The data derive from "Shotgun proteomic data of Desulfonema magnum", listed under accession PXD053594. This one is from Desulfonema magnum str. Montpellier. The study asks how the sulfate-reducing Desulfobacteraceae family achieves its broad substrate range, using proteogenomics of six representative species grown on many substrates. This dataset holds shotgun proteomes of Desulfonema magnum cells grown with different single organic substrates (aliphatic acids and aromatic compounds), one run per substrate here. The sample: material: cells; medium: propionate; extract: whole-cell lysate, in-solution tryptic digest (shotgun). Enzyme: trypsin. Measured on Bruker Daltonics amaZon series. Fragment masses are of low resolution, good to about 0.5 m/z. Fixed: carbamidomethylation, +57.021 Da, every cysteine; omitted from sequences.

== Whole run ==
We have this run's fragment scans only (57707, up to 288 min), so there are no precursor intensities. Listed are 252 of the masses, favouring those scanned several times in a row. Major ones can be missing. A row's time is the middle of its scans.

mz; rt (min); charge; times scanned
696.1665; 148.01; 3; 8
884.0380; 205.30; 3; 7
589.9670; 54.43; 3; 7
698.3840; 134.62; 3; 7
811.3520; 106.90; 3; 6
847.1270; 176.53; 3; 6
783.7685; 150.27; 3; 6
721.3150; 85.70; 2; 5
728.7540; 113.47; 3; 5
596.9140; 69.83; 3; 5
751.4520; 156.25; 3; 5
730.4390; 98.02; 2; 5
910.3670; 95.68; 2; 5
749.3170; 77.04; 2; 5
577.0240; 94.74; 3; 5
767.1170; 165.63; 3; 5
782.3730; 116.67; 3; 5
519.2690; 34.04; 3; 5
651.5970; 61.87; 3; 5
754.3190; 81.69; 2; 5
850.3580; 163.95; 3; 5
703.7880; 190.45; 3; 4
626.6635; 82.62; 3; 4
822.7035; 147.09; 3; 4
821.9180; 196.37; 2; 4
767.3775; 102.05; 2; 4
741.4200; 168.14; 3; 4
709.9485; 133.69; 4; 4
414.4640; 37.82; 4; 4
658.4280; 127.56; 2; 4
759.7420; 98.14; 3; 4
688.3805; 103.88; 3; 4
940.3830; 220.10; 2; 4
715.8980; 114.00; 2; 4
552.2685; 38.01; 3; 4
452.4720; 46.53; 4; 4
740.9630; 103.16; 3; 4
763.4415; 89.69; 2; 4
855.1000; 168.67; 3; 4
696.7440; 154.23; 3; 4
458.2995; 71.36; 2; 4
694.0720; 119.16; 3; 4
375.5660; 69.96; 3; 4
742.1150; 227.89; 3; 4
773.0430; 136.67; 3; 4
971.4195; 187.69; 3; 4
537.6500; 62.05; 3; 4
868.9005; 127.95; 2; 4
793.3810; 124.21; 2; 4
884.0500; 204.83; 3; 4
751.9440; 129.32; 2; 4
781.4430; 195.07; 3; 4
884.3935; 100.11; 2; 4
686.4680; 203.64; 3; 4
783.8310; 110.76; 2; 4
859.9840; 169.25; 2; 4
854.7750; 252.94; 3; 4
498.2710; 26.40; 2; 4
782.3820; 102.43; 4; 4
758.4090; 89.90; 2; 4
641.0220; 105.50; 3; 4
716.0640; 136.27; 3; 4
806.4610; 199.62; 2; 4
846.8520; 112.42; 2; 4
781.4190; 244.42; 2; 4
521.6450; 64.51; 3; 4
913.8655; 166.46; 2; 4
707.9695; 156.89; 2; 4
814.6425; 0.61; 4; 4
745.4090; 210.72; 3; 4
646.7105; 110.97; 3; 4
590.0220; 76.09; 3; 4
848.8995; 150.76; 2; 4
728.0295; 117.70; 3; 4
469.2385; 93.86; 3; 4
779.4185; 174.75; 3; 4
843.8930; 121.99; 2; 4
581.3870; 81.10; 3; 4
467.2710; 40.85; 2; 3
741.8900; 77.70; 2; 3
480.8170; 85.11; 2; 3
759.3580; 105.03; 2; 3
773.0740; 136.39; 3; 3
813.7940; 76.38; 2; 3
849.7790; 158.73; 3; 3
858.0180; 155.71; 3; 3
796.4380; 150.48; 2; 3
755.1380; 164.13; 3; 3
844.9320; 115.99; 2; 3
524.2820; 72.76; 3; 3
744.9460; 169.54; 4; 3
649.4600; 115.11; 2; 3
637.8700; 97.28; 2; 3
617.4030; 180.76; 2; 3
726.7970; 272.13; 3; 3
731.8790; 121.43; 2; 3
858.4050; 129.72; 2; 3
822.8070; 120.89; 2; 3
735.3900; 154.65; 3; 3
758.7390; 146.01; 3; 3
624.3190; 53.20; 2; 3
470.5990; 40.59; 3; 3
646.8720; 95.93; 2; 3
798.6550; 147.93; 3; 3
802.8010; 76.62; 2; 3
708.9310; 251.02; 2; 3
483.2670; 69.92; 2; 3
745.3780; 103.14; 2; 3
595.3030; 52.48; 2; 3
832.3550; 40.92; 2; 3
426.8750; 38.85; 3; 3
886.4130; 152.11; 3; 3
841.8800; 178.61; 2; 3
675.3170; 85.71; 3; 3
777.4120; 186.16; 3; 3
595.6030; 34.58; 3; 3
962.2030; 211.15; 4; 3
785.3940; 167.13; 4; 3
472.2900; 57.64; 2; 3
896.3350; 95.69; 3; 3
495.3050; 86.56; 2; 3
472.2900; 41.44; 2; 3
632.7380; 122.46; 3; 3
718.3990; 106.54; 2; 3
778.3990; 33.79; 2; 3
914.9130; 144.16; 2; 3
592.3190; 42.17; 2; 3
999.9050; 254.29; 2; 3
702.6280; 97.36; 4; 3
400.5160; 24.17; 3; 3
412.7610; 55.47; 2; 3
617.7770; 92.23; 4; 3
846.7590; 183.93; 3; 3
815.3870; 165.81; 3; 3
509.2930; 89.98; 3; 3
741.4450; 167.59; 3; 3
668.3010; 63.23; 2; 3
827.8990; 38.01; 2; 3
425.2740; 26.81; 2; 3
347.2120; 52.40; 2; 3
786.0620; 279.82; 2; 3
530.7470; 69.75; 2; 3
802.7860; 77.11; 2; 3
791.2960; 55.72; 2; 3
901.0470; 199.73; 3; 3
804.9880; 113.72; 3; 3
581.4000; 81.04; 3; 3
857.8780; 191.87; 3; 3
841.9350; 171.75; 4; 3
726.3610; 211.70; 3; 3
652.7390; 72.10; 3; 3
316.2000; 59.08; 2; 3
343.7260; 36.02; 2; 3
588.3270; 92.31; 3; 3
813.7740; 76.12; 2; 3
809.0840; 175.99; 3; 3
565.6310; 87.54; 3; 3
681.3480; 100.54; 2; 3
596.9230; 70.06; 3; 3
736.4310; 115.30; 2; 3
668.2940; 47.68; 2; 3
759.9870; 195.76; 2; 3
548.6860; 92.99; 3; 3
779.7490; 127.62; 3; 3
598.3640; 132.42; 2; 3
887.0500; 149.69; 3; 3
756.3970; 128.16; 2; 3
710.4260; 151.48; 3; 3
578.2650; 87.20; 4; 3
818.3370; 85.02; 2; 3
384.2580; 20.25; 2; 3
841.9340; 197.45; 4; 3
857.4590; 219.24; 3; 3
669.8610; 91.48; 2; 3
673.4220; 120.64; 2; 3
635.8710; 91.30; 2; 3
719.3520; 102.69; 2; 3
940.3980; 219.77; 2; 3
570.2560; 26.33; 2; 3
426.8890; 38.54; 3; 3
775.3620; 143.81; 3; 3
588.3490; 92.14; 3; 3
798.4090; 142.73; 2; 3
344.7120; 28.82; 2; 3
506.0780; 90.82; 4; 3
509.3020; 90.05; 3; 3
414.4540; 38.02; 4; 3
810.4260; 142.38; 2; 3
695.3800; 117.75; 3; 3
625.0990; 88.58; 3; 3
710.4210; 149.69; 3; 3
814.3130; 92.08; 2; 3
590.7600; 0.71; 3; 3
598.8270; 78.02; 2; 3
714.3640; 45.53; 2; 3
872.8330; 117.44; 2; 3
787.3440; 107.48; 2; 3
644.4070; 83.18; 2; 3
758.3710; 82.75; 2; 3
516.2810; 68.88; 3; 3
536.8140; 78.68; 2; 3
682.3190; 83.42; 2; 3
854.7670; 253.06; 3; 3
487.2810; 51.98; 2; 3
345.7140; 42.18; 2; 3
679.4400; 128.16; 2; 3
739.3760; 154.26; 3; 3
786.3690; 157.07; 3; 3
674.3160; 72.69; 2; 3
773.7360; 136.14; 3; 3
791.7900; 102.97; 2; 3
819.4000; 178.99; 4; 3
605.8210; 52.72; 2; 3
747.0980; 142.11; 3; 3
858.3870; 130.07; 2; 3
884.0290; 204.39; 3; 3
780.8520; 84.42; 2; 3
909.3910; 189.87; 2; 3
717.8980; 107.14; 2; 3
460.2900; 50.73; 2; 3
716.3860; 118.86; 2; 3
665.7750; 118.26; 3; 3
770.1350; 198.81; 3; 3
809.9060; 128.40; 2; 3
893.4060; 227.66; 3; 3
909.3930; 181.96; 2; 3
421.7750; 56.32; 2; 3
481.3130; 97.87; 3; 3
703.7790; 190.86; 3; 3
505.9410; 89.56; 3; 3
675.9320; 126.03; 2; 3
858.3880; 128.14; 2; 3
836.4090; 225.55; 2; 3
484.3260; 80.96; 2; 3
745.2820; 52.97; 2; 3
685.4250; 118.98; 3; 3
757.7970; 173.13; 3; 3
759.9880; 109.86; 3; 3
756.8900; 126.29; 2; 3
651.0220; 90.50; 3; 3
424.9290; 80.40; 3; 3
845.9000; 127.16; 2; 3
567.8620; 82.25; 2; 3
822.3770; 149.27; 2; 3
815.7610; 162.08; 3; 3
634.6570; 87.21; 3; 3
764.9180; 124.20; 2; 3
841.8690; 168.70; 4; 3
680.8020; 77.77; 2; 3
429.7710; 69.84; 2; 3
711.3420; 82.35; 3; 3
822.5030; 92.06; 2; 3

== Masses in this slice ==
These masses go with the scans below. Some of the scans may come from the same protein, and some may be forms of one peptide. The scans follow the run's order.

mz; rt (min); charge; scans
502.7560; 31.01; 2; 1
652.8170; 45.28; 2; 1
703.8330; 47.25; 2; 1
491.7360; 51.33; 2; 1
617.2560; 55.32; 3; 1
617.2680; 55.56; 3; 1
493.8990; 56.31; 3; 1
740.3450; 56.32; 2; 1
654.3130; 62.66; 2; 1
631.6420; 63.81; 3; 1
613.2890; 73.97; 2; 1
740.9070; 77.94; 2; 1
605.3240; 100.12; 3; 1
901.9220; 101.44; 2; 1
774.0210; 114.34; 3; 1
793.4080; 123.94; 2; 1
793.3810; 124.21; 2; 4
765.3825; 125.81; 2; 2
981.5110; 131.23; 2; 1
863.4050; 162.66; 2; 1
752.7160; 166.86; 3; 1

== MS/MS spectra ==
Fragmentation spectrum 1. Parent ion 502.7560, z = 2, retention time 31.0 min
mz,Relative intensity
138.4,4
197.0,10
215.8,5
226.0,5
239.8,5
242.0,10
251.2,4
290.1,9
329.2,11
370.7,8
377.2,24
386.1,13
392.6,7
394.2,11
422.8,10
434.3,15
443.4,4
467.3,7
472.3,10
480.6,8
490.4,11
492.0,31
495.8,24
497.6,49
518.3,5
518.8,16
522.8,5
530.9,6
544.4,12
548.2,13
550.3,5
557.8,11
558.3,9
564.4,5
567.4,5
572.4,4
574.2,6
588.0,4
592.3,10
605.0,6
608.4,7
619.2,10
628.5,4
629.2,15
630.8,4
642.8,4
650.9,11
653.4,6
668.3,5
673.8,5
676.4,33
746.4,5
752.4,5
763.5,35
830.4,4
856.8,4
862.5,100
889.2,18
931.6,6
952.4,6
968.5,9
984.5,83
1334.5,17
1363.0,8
Ion assignments:
290.1 → y2 +DR
377.2 → y3 +S
490.4 → y4 +I
619.2 → y5 +E
676.4 → y6 +G
763.5 → y7 +S
862.5 → y8 +V
467.3 → y9++ +A
242.0 → b3 +AAV
329.2 → b4 +S
386.1 → b5 +G
628.5 → b7 +EI
830.4 → b9 +SD
472.3 → y4-H2O
746.4 → y7-NH3
422.8 → y8-H2O++
Best hit: AAVSGEISDR 99%

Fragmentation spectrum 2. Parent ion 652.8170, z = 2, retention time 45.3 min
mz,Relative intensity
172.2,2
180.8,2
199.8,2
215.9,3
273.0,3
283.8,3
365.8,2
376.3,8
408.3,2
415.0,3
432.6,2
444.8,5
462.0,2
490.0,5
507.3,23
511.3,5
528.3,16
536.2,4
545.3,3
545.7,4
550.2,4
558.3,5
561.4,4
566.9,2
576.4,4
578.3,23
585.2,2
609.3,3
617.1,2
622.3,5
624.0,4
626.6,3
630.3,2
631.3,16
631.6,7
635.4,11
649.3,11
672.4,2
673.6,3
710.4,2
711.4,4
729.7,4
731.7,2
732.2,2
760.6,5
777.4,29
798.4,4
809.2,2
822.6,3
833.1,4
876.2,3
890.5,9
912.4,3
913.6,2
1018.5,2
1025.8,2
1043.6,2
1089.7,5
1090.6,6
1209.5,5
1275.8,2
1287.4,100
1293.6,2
Ion assignments:
376.3 → y3 +NSR
507.3 → y4 +M
578.3 → y5 +A
649.3 → y6 +A
777.4 → y7 +Q
890.5 → y8 +I
545.3 → y10++ +AQ
609.3 → y11++ +Q
528.3 → b5
798.4 → b8 +QAA
1043.6 → b10 +MN
631.3 → y6-H2O
511.3 → b5-NH3
710.4 → b7-NH3
912.4 → b9-NH3
913.6 → b9-NH3 M+1
Best hit: SQAQIQAAMNSR 99%

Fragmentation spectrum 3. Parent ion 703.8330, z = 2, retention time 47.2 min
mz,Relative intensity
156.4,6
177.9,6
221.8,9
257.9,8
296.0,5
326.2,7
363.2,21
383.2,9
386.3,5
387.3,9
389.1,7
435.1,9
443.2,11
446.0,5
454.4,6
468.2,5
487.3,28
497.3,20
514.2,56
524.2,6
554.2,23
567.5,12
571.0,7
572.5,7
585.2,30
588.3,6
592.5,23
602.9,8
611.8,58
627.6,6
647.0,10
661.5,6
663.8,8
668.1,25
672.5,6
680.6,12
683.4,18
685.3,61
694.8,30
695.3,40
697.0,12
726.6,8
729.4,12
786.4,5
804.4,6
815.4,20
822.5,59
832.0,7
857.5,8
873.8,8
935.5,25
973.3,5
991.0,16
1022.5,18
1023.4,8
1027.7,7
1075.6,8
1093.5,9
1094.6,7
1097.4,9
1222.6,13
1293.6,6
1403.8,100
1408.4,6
Ion assignments:
363.2 → y3 +SEK
592.5 → y6 +GTA
822.5 → y8 +DD
935.5 → y9 +L
468.2 → y9++
1022.5 → y10 +S
1093.5 → y11 +A
1222.6 → y12 +E
611.8 → y12++
1293.6 → y13 +A
585.2 → b6
815.4 → b8 +DD
973.3 → b10 +GT
804.4 → y8-H2O
1075.6 → y11-H2O
602.9 → y12-H2O++
296.0 → b3-H2O
454.4 → b5-H2O
567.5 → b6-H2O
672.5 → a7
694.8 → precursor-H2O++
1023.4 → y10 M+1
1094.6 → y11 M+1
Best hit: IAEASLDDGTASEK 99%

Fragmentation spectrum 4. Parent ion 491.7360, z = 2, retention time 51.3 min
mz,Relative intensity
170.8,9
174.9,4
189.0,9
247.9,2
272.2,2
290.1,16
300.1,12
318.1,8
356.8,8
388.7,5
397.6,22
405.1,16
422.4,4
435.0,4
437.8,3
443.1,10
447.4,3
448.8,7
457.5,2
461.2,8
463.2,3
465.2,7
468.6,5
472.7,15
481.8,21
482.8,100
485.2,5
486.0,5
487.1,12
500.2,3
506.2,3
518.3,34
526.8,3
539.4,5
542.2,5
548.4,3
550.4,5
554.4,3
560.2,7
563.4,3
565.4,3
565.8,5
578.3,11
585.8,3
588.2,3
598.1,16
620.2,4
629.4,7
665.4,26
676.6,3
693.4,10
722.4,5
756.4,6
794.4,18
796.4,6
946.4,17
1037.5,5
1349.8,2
Ion assignments:
405.1 → y3 +DDR
518.3 → y4 +L
665.4 → y5 +F
794.4 → y6 +E
397.6 → y6++
189.0 → b2 +ST
318.1 → b3 +E
465.2 → b4 +F
578.3 → b5 +L
693.4 → b6 +D
272.2 → y2-H2O
500.2 → y4-H2O
300.1 → b3-H2O
550.4 → a5
290.1 → y2 or a3
482.8 → precursor-H2O++
Best hit: STEFLDDR 99%

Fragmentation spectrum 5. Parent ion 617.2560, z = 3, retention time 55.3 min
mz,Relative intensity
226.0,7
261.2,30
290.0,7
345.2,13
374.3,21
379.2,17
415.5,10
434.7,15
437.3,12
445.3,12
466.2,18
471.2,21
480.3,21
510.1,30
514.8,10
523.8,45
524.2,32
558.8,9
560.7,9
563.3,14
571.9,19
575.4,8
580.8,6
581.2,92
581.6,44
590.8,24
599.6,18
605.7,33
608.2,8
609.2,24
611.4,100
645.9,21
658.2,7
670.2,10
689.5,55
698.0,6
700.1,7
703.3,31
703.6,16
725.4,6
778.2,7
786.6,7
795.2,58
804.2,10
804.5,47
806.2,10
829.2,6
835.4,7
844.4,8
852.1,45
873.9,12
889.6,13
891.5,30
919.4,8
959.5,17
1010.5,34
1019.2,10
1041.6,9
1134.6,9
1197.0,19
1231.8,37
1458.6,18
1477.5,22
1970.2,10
Ion assignments:
261.2 → y2 +NK
374.3 → y3 +I
445.3 → y4 +A
689.5 → y6 +ED
345.2 → y6++
804.5 → y7 +D
891.5 → y8 +S
590.8 → y10++ +CE
700.1 → y12++ +FA
804.2 → y14++ +AH
415.5 → b8++
959.5 → b9 +E
480.3 → b9++
523.8 → b10++ +S
581.2 → b11++ +D
645.9 → b12++ +E
703.3 → b13++ +D
852.1 → b16++ +AIN
437.3 → y8-H2O++
471.2 → b9-H2O++
514.8 → b10-H2O++
1458.6 → b14-H2O
795.2 → b15++ or y14-H2O++
611.4 → precursor-H2O+++
Best hit: SGVAHFACESDEDAINK 99%

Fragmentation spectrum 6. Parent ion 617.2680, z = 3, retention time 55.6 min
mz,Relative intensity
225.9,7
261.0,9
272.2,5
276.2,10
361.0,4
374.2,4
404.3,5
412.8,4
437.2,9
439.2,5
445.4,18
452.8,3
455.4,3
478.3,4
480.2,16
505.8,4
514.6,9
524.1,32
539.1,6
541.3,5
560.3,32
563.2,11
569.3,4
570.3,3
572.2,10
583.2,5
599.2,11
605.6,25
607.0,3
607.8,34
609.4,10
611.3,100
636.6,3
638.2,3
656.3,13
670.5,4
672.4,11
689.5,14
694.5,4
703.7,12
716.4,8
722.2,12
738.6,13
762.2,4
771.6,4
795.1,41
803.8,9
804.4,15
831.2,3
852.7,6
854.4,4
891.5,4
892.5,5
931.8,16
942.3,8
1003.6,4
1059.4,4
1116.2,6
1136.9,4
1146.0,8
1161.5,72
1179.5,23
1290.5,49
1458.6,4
The same precursor as scan 5 and at about the same time. Recurring here: that scan's b13++, y2, y3, y4, y6, y7, y8 and y14++.
Ion assignments:
261.0 → y2 +NK
374.2 → y3 +I
445.4 → y4 +A
560.3 → y5 +D
689.5 → y6 +E
804.4 → y7 +D
891.5 → y8 +S
803.8 → y14++
599.2 → b6
670.5 → b7 +A
480.2 → b9++ +CE
524.1 → b10++ +S
1161.5 → b11 +D
1290.5 → b12 +E
703.7 → b13++ +D
852.7 → b16++ +AIN
672.4 → y6-NH3
437.2 → y8-H2O++
572.2 → b11-H2O++
694.5 → b13-H2O++
1458.6 → b14-H2O
795.1 → b15++ or y14-H2O++
611.3 → precursor-H2O+++
Best hit: SGVAHFACESDEDAINK 99%

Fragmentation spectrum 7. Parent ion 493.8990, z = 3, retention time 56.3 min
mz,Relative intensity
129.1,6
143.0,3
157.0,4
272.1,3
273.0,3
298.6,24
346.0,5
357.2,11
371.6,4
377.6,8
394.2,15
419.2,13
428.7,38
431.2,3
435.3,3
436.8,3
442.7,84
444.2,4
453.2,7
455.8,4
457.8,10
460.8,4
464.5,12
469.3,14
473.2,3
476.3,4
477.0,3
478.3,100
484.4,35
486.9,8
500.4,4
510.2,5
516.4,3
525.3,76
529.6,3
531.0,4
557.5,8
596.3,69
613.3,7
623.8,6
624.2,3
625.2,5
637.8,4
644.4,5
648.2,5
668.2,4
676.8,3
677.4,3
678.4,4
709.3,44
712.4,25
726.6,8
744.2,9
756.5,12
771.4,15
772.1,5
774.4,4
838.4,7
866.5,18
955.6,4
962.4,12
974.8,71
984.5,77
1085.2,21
Ion assignments:
394.2 → y3 +CSK
525.3 → y4 +M
596.3 → y5 +A
298.6 → y5++
709.3 → y6 +L
436.8 → y7++ +Y
771.4 → b7
442.7 → b8++ +L
955.6 → b9 +A
478.3 → b9++
623.8 → b11++ +MC
866.5 → b8-H2O
469.3 → b9-H2O++
Best hit: KDYGGSYLAMCSK 99%

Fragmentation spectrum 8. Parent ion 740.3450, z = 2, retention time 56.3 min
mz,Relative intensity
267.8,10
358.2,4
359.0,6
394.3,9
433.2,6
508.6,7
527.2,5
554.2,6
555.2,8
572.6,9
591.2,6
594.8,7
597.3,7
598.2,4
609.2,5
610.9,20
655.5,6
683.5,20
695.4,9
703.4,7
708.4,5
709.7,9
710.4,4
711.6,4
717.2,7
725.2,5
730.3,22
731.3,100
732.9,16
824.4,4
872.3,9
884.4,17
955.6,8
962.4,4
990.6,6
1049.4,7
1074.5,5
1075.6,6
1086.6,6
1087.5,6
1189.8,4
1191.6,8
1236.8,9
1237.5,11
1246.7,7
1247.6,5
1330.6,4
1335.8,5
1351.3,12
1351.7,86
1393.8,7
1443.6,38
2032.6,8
The same neutral mass as scan 7, at another charge and at about the same time. The peaks in common include that scan's b9, y3 and y6.
Ion assignments:
394.3 → y3 +CSK
709.7 → y6 +LAM
872.3 → y7 +Y
1236.8 → y11
1351.7 → y12 +D
884.4 → b8
955.6 → b9 +A
1086.6 → b10 +M
1246.7 → b11 +C
591.2 → b6-NH3
731.3 → precursor-H2O++
1247.6 → b11 M+1
Best hit: KDYGGSYLAMCSK 99%

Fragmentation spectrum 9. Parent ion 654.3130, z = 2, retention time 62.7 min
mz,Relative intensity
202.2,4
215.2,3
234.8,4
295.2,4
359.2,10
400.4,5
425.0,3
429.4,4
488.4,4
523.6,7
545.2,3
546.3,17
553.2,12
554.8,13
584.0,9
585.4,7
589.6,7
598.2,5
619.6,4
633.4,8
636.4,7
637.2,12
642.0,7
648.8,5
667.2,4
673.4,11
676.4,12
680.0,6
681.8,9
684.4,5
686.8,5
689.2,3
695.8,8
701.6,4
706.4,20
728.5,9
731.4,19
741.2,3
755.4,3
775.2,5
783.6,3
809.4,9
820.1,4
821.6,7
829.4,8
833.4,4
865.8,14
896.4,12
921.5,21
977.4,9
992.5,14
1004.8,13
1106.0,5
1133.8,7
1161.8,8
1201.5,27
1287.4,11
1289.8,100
Ion assignments:
546.3 → y4
706.4 → y5 +C
921.5 → y7 +TN
992.5 → y8 +A
553.2 → y9++ +L
488.4 → b5
400.4 → y3-NH3
585.4 → b6-NH3
359.2 → a4
Best hit: MALATNCEIER 98%

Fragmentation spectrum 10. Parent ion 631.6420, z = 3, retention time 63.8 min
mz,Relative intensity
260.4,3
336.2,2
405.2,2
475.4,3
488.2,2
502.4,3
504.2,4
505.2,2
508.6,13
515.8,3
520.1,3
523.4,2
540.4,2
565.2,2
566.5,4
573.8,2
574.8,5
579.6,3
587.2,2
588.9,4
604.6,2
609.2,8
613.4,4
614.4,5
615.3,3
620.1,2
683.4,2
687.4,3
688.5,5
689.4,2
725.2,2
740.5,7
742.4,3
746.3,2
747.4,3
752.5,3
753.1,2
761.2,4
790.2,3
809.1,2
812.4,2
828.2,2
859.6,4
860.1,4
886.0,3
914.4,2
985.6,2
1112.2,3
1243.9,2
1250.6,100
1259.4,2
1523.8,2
Ion assignments:
520.1 → y4
746.3 → y6 +PE
566.5 → y9++ +DRN
688.5 → y11++ +DE
588.9 → y14+++ +FIK
687.4 → b11++
860.1 → b14++ +FPT
508.6 → y8++ or b8-H2O++
Best hit: EFIKDEDRNPEFPTR 99%

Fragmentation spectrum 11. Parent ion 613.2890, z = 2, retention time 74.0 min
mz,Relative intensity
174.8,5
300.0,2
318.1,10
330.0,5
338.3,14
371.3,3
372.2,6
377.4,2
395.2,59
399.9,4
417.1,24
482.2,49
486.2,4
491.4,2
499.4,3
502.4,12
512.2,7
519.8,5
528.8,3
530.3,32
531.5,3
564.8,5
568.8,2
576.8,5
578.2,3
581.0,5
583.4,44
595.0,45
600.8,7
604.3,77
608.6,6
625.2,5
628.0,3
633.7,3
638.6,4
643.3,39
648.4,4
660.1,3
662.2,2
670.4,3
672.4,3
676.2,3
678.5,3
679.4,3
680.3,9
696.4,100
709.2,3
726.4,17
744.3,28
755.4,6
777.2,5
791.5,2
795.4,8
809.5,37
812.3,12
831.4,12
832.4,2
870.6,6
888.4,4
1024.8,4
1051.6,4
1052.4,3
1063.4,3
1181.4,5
Ion assignments:
338.3 → y2 +YR
395.2 → y3 +G
482.2 → y4 +S
583.4 → y5 +T
696.4 → y6 +L
809.5 → y7 +I
318.1 → b3 +SDD
417.1 → b4 +V
530.3 → b5 +I
643.3 → b6 +L
744.3 → b7 +T
831.4 → b8 +S
888.4 → b9 +G
1051.6 → b10 +Y
791.5 → y7-H2O
300.0 → b3-H2O
512.2 → b5-H2O
726.4 → b7-H2O
604.3 → precursor-H2O++
531.5 → b5 M+1
832.4 → b8 M+1
Best hit: SDDVILTSGYR 99%

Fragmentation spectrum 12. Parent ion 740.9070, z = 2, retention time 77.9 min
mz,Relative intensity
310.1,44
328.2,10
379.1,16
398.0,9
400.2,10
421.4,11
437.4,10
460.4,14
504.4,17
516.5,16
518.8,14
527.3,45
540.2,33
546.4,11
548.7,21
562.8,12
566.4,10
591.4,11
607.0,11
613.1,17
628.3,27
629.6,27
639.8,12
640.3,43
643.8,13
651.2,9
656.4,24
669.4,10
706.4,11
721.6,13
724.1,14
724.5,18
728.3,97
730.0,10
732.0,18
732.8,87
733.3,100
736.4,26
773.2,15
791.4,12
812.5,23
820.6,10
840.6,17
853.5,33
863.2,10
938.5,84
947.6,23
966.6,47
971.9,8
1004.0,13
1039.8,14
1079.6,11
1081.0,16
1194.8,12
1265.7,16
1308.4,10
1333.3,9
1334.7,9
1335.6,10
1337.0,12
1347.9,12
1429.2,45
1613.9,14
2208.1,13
Ion assignments:
310.1 → y2 +YK
540.2 → y4 +TE
669.4 → y5 +E
853.5 → y7 +LA
966.6 → y8 +L
1079.6 → y9 +L
1194.8 → y10 +D
1265.7 → y11 +A
628.3 → b6
812.5 → b8 +LA
1334.7 → b12
651.2 → y5-H2O
732.0 → precursor-H2O++
732.8 → precursor-NH3++
Best hit: SKADLLLAETEYK 99%

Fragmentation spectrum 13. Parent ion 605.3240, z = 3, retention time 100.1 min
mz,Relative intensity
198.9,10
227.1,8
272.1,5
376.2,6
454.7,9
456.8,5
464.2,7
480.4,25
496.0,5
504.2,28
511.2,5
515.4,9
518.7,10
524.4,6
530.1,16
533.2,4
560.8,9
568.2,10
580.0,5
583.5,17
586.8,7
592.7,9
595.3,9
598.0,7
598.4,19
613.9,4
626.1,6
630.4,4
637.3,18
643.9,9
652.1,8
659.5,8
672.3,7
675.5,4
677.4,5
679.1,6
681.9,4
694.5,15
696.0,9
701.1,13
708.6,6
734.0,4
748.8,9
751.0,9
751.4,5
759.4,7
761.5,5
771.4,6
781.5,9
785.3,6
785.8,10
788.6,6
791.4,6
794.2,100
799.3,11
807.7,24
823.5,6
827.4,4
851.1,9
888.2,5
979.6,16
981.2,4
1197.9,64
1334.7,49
Ion assignments:
480.4 → y4
595.3 → y5 +D
694.5 → y6 +V
807.7 → y7 +L
580.0 → y10++ +DHV
643.9 → y11++ +K
751.0 → y13++ +VD
794.2 → y14++ +S
530.1 → y14+++
851.1 → y15++ +I
227.1 → b2 +II
771.4 → b7
454.7 → b8++ +H
504.2 → b9++ +V
560.8 → b10++ +L
1334.7 → b12 +VD
677.4 → y6-NH3
Best hit: IISVDKDHVLVDIGYK 99%

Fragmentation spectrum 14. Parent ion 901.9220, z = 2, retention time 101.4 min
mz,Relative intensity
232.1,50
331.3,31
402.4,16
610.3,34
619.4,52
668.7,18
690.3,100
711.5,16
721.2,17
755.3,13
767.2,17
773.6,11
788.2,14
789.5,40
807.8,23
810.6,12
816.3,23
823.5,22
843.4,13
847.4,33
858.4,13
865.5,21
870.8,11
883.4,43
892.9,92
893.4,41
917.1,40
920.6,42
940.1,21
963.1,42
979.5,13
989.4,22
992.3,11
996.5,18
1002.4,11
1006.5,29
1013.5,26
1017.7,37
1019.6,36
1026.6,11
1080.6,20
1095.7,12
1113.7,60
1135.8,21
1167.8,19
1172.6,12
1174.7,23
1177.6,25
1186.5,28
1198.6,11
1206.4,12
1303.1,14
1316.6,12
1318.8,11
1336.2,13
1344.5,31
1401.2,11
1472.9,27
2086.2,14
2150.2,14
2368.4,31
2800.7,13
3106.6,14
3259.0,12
Ion assignments:
232.1 → y2 +GR
331.3 → y3 +V
402.4 → y4 +A
619.4 → y6 +CG
690.3 → y7 +A
789.5 → y8 +V
920.6 → y9 +M
1019.6 → y10 +V
816.3 → y16++
883.4 → b9
1113.7 → b11 +MV
1344.5 → b13 +AC
1472.9 → b15 +GA
1002.4 → y10-NH3
767.2 → b8-NH3
865.5 → b9-H2O
996.5 → b10-H2O
1095.7 → b11-H2O
1316.6 → y13-H2O or a13
892.9 → precursor-H2O++
Best hit: GNPTVEADVMVACGAVGR 99%

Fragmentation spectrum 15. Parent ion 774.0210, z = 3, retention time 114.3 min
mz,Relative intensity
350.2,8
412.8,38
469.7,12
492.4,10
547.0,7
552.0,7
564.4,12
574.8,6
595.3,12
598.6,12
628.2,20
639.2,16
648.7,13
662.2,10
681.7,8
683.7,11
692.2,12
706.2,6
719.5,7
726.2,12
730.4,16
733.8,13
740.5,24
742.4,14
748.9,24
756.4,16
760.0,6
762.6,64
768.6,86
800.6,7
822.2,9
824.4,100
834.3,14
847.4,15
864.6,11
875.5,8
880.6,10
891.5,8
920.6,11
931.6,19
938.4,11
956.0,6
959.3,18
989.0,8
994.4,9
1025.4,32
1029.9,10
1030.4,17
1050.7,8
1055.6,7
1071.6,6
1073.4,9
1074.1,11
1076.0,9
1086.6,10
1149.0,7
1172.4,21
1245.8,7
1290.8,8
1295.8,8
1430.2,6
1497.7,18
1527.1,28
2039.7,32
Ion assignments:
564.4 → y5
824.4 → y7 +PY
412.8 → y7++
938.4 → y8 +N
469.7 → y8++
1025.4 → y9 +S
1172.4 → y10 +F
628.2 → b5
574.8 → b9++
1295.8 → b10 +F
648.7 → b10++
748.9 → b12++ +SN
959.3 → b15++ +PYC
994.4 → b16++ +A
1030.4 → b17++ +A
1073.4 → b18++ +S
547.0 → y5-NH3
756.4 → y13-H2O++
639.2 → b10-H2O++
Best hit: EKIQEYEDLFSNPYCAASR 99%

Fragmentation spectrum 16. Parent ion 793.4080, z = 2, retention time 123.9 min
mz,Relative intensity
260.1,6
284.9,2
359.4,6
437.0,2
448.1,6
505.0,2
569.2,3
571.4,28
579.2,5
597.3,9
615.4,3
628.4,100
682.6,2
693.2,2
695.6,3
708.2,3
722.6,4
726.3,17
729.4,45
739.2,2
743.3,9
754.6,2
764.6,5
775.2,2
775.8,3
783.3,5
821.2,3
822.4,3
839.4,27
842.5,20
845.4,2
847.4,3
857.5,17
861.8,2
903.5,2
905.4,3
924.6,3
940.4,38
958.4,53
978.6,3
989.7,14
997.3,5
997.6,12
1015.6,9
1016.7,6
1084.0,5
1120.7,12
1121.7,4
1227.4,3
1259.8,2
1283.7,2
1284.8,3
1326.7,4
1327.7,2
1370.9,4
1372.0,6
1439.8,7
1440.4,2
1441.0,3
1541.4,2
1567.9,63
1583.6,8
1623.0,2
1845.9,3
Ion assignments:
260.1 → y2 +IK
359.4 → y3 +V
571.4 → y5 +PD
628.4 → y6 +G
729.4 → y7 +T
842.5 → y8 +I
989.7 → y9 +F
1120.7 → y10 +M
1283.7 → y11 +Y
1370.9 → y12 +S
597.3 → b5
857.5 → b7 +FI
958.4 → b8 +T
1015.6 → b9 +G
1227.4 → b11 +PD
1326.7 → b12 +V
1439.8 → b13 +I
448.1 → b4-H2O
579.2 → b5-H2O
726.3 → b6-H2O
839.4 → b7-H2O
940.4 → b8-H2O
997.6 → b9-H2O
569.2 → a5
1016.7 → b9 M+1
1121.7 → y10 M+1
1327.7 → b12 M+1
Best hit: NTSYMFITGPDVIK 98%

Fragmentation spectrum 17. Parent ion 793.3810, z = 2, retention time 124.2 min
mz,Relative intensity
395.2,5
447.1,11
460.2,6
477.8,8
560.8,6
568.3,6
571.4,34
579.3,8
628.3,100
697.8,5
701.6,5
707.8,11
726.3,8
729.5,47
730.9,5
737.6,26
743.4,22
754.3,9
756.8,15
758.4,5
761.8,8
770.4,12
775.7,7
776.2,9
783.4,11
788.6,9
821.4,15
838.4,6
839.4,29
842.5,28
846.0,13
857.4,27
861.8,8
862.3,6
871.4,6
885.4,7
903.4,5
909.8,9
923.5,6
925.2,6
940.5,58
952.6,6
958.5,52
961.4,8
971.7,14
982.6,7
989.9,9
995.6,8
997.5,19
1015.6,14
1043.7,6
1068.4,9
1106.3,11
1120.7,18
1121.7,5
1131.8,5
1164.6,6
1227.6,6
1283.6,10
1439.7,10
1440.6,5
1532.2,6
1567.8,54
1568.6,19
The same precursor as scan 16 and at about the same time. Recurring here: scan 16's b13, y5, y6, y7, y8, y9, y10 and y11.
Ion assignments:
571.4 → y5
628.3 → y6 +G
729.5 → y7 +T
842.5 → y8 +I
989.9 → y9 +F
1120.7 → y10 +M
560.8 → y10++
1283.6 → y11 +Y
857.4 → b7
958.5 → b8 +T
1015.6 → b9 +G
1227.6 → b11 +PD
1439.7 → b13 +VI
971.7 → y9-H2O
579.3 → b5-H2O
726.3 → b6-H2O
839.4 → b7-H2O
940.5 → b8-H2O
997.5 → b9-H2O
1121.7 → y10 M+1
1440.6 → b13 M+1
Best hit: NTSYMFITGPDVIK 99%

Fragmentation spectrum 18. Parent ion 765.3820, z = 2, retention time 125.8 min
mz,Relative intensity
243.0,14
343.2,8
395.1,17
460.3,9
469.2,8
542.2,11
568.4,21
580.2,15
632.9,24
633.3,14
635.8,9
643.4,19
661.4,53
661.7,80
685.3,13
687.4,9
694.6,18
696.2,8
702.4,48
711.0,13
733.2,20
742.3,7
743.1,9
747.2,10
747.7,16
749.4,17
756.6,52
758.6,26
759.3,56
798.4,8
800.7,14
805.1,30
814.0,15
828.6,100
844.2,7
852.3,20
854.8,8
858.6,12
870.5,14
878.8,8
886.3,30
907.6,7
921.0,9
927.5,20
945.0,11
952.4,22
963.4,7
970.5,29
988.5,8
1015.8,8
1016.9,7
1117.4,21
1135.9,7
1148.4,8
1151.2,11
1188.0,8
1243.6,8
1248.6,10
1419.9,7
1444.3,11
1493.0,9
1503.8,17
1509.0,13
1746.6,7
Ion assignments:
395.1 → y3 +TFK
542.2 → y4 +F
643.4 → y5 +T
828.6 → y7 +GQ
927.5 → y8 +V
343.2 → b3 +NLD
702.4 → b6 +EMV
759.3 → b7 +G
988.5 → b9 +QT
685.3 → b6-NH3
742.3 → b7-NH3
870.5 → b8-NH3
970.5 → b9-H2O
1117.4 → b10-H2O
756.6 → precursor-H2O++
Best hit: NLDEMVGQTFTFK 99%

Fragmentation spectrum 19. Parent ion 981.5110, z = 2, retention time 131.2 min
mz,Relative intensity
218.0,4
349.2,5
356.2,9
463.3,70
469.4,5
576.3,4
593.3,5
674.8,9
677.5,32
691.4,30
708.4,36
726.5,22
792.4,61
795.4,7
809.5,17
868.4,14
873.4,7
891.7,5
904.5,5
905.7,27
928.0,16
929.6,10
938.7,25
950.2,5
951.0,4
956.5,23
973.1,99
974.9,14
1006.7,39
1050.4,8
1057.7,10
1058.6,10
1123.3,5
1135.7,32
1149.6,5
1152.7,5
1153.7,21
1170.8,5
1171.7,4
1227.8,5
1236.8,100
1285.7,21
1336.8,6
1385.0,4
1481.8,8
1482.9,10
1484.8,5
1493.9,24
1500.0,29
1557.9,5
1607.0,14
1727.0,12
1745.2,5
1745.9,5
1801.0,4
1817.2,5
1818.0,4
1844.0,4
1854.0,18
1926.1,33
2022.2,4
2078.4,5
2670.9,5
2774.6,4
Ion assignments:
349.2 → y3 +MAK
463.3 → y4 +N
576.3 → y5 +I
677.5 → y6 +T
792.4 → y7 +D
905.7 → y8 +L
1006.7 → y9 +T
1135.7 → y10 +E
1236.8 → y11 +T
1493.9 → y14 +GTV
1607.0 → y15 +I
868.4 → y16++ +Q
356.2 → b3 +LNQ
469.4 → b4 +I
726.5 → b7 +GTV
956.5 → b9 +TE
1057.7 → b10 +T
1170.8 → b11 +L
1285.7 → b12 +D
1500.0 → b14 +TI
708.4 → b7-H2O
809.5 → b8-H2O
938.7 → b9-H2O
1152.7 → b11-H2O
1153.7 → b11-NH3
1481.8 → b14-H2O
1482.9 → b14-NH3
1727.0 → b16-H2O
1171.7 → b11 M+1
Best hit: LNQIGTVTETLDTINMAK 99%

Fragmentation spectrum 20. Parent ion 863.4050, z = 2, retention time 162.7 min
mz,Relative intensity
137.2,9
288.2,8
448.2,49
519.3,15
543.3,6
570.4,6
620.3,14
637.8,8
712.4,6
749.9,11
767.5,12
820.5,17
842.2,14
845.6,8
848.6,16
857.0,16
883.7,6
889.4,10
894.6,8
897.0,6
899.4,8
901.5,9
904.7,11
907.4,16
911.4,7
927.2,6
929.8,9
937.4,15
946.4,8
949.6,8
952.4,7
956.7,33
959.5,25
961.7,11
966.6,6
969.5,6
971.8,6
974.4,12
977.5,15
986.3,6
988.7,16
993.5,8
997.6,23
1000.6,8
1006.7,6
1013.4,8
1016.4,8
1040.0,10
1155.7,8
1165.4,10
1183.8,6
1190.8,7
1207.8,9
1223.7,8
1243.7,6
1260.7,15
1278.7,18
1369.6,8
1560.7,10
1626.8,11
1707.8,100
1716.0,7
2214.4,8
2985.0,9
Ion assignments:
288.2 → y2 +IR
448.2 → y3 +C
519.3 → y4 +A
620.3 → y5 +T
767.5 → y6 +F
997.6 → y8 +ET
1183.8 → y9 +W
1369.6 → y10 +W
749.9 → y11++ +E
543.3 → b4
959.5 → b7 +WET
1207.8 → b9 +FT
1278.7 → b10 +A
712.4 → b5-NH3
1190.8 → b9-NH3
1260.7 → b10-H2O
Best hit: NIEWWETFTACIR 99%

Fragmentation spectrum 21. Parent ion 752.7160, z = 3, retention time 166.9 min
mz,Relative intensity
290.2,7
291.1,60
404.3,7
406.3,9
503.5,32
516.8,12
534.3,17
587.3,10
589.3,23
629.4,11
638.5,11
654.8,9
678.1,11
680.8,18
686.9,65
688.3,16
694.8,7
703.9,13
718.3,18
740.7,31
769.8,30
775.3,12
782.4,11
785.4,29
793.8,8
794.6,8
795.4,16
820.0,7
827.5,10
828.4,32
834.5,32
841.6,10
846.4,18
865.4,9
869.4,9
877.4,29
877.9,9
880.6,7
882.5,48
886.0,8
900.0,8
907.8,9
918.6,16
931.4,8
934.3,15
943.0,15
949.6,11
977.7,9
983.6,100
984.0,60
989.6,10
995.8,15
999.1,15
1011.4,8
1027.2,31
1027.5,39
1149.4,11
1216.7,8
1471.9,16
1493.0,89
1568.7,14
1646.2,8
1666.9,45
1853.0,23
Ion assignments:
291.1 → y3 +SGK
404.3 → y4 +L
503.5 → y5 +V
882.5 → y8 +YES
995.8 → y9 +L
686.9 → y12++ +FDD
1471.9 → y13 +V
1568.7 → y14 +P
703.9 → y19+++
589.3 → b5
688.3 → b6 +V
785.4 → b7 +P
769.8 → b13++
1666.9 → b14 +E
877.4 → b15++ +S
1853.0 → b16 +V
983.6 → b17++ +L
1027.5 → b18++ +S
865.4 → y8-NH3
678.1 → y12-H2O++
Best hit: FRDAVVPVFDDLYESVLSGK 99%

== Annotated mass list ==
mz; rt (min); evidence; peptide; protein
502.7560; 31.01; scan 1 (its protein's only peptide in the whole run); AAVSGEISDR; Sulfatase N-terminal domain-containing protein (A0A975BLJ5) (rests on one peptide)
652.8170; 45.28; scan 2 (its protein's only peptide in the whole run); SQAQIQAAMNSR; Concanavalin A-like lectin/glucanases domain-containing protein (A0A975GPV1) (rests on one peptide)
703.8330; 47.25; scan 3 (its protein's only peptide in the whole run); IAEASLDDGTASEK; trpD2 (rests on one peptide)
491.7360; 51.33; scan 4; STEFLDDR; dsrO
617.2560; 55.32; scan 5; SGVAHFACESDEDAINK; pccB
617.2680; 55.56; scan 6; SGVAHFACESDEDAINK; pccB
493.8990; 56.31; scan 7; KDYGGSYLAMCSK; pccB
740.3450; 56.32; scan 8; KDYGGSYLAMCSK; pccB
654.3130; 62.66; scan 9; MALATNCEIER; gatB
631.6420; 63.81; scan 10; EFIKDEDRNPEFPTR; dsrO
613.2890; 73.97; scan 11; SDDVILTSGYR; AMP-binding enzyme (A0A975BRD5)
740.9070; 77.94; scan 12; SKADLLLAETEYK; Bifunctional purine biosynthesis protein dimain-containing protein (A0A975GKT1)
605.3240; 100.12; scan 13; IISVDKDHVLVDIGYK; Small ribosomal subunit protein bS1 (A0A975BTX8)
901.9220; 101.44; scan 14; GNPTVEADVMVACGAVGR; eno
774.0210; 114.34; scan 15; EKIQEYEDLFSNPYCAASR; pccB
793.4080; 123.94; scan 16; NTSYMFITGPDVIK; pccB
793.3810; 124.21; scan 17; NTSYMFITGPDVIK; pccB
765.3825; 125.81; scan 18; NLDEMVGQTFTFK; Small ribosomal subunit protein bS1 (A0A975BTX8)
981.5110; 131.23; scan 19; LNQIGTVTETLDTINMAK; eno
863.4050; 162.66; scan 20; NIEWWETFTACIR; AMP-binding enzyme (A0A975BRD5)
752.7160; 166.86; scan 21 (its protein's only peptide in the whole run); FRDAVVPVFDDLYESVLSGK; ilvC (rests on one peptide)

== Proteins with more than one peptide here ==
- Scans 4 and 10: 2 peptides of Redox complex linked to DsrAB, iron-sulfur binding subunit (dsrO, A0A975GKP3). These scans cover residues 120-127 and 193-207 of its 276 residues.
- Scans 5, 6, 7, 8, 15, 16 and 17: 4 peptides of Propionyl-CoA carboxylase beta chain (pccB, A0A975BR10). These scans cover residues 190-203, 225-241, 404-416 and 460-478 of its 518 residues.
- Scans 11 and 20: 2 peptides of AMP-binding enzyme (dnm_063620, A0A975BRD5). These scans cover residues 90-102 and 435-445 of its 542 residues.
- Scans 13 and 18: 2 peptides of Small ribosomal subunit protein bS1 (dnm_076230, A0A975BTX8). These scans cover residues 72-87 and 186-198 of its 610 residues.
- Scans 14 and 19: 2 peptides of Enolase (eno, A0A975GL54). These scans cover residues 17-34 and 337-354 of its 426 residues.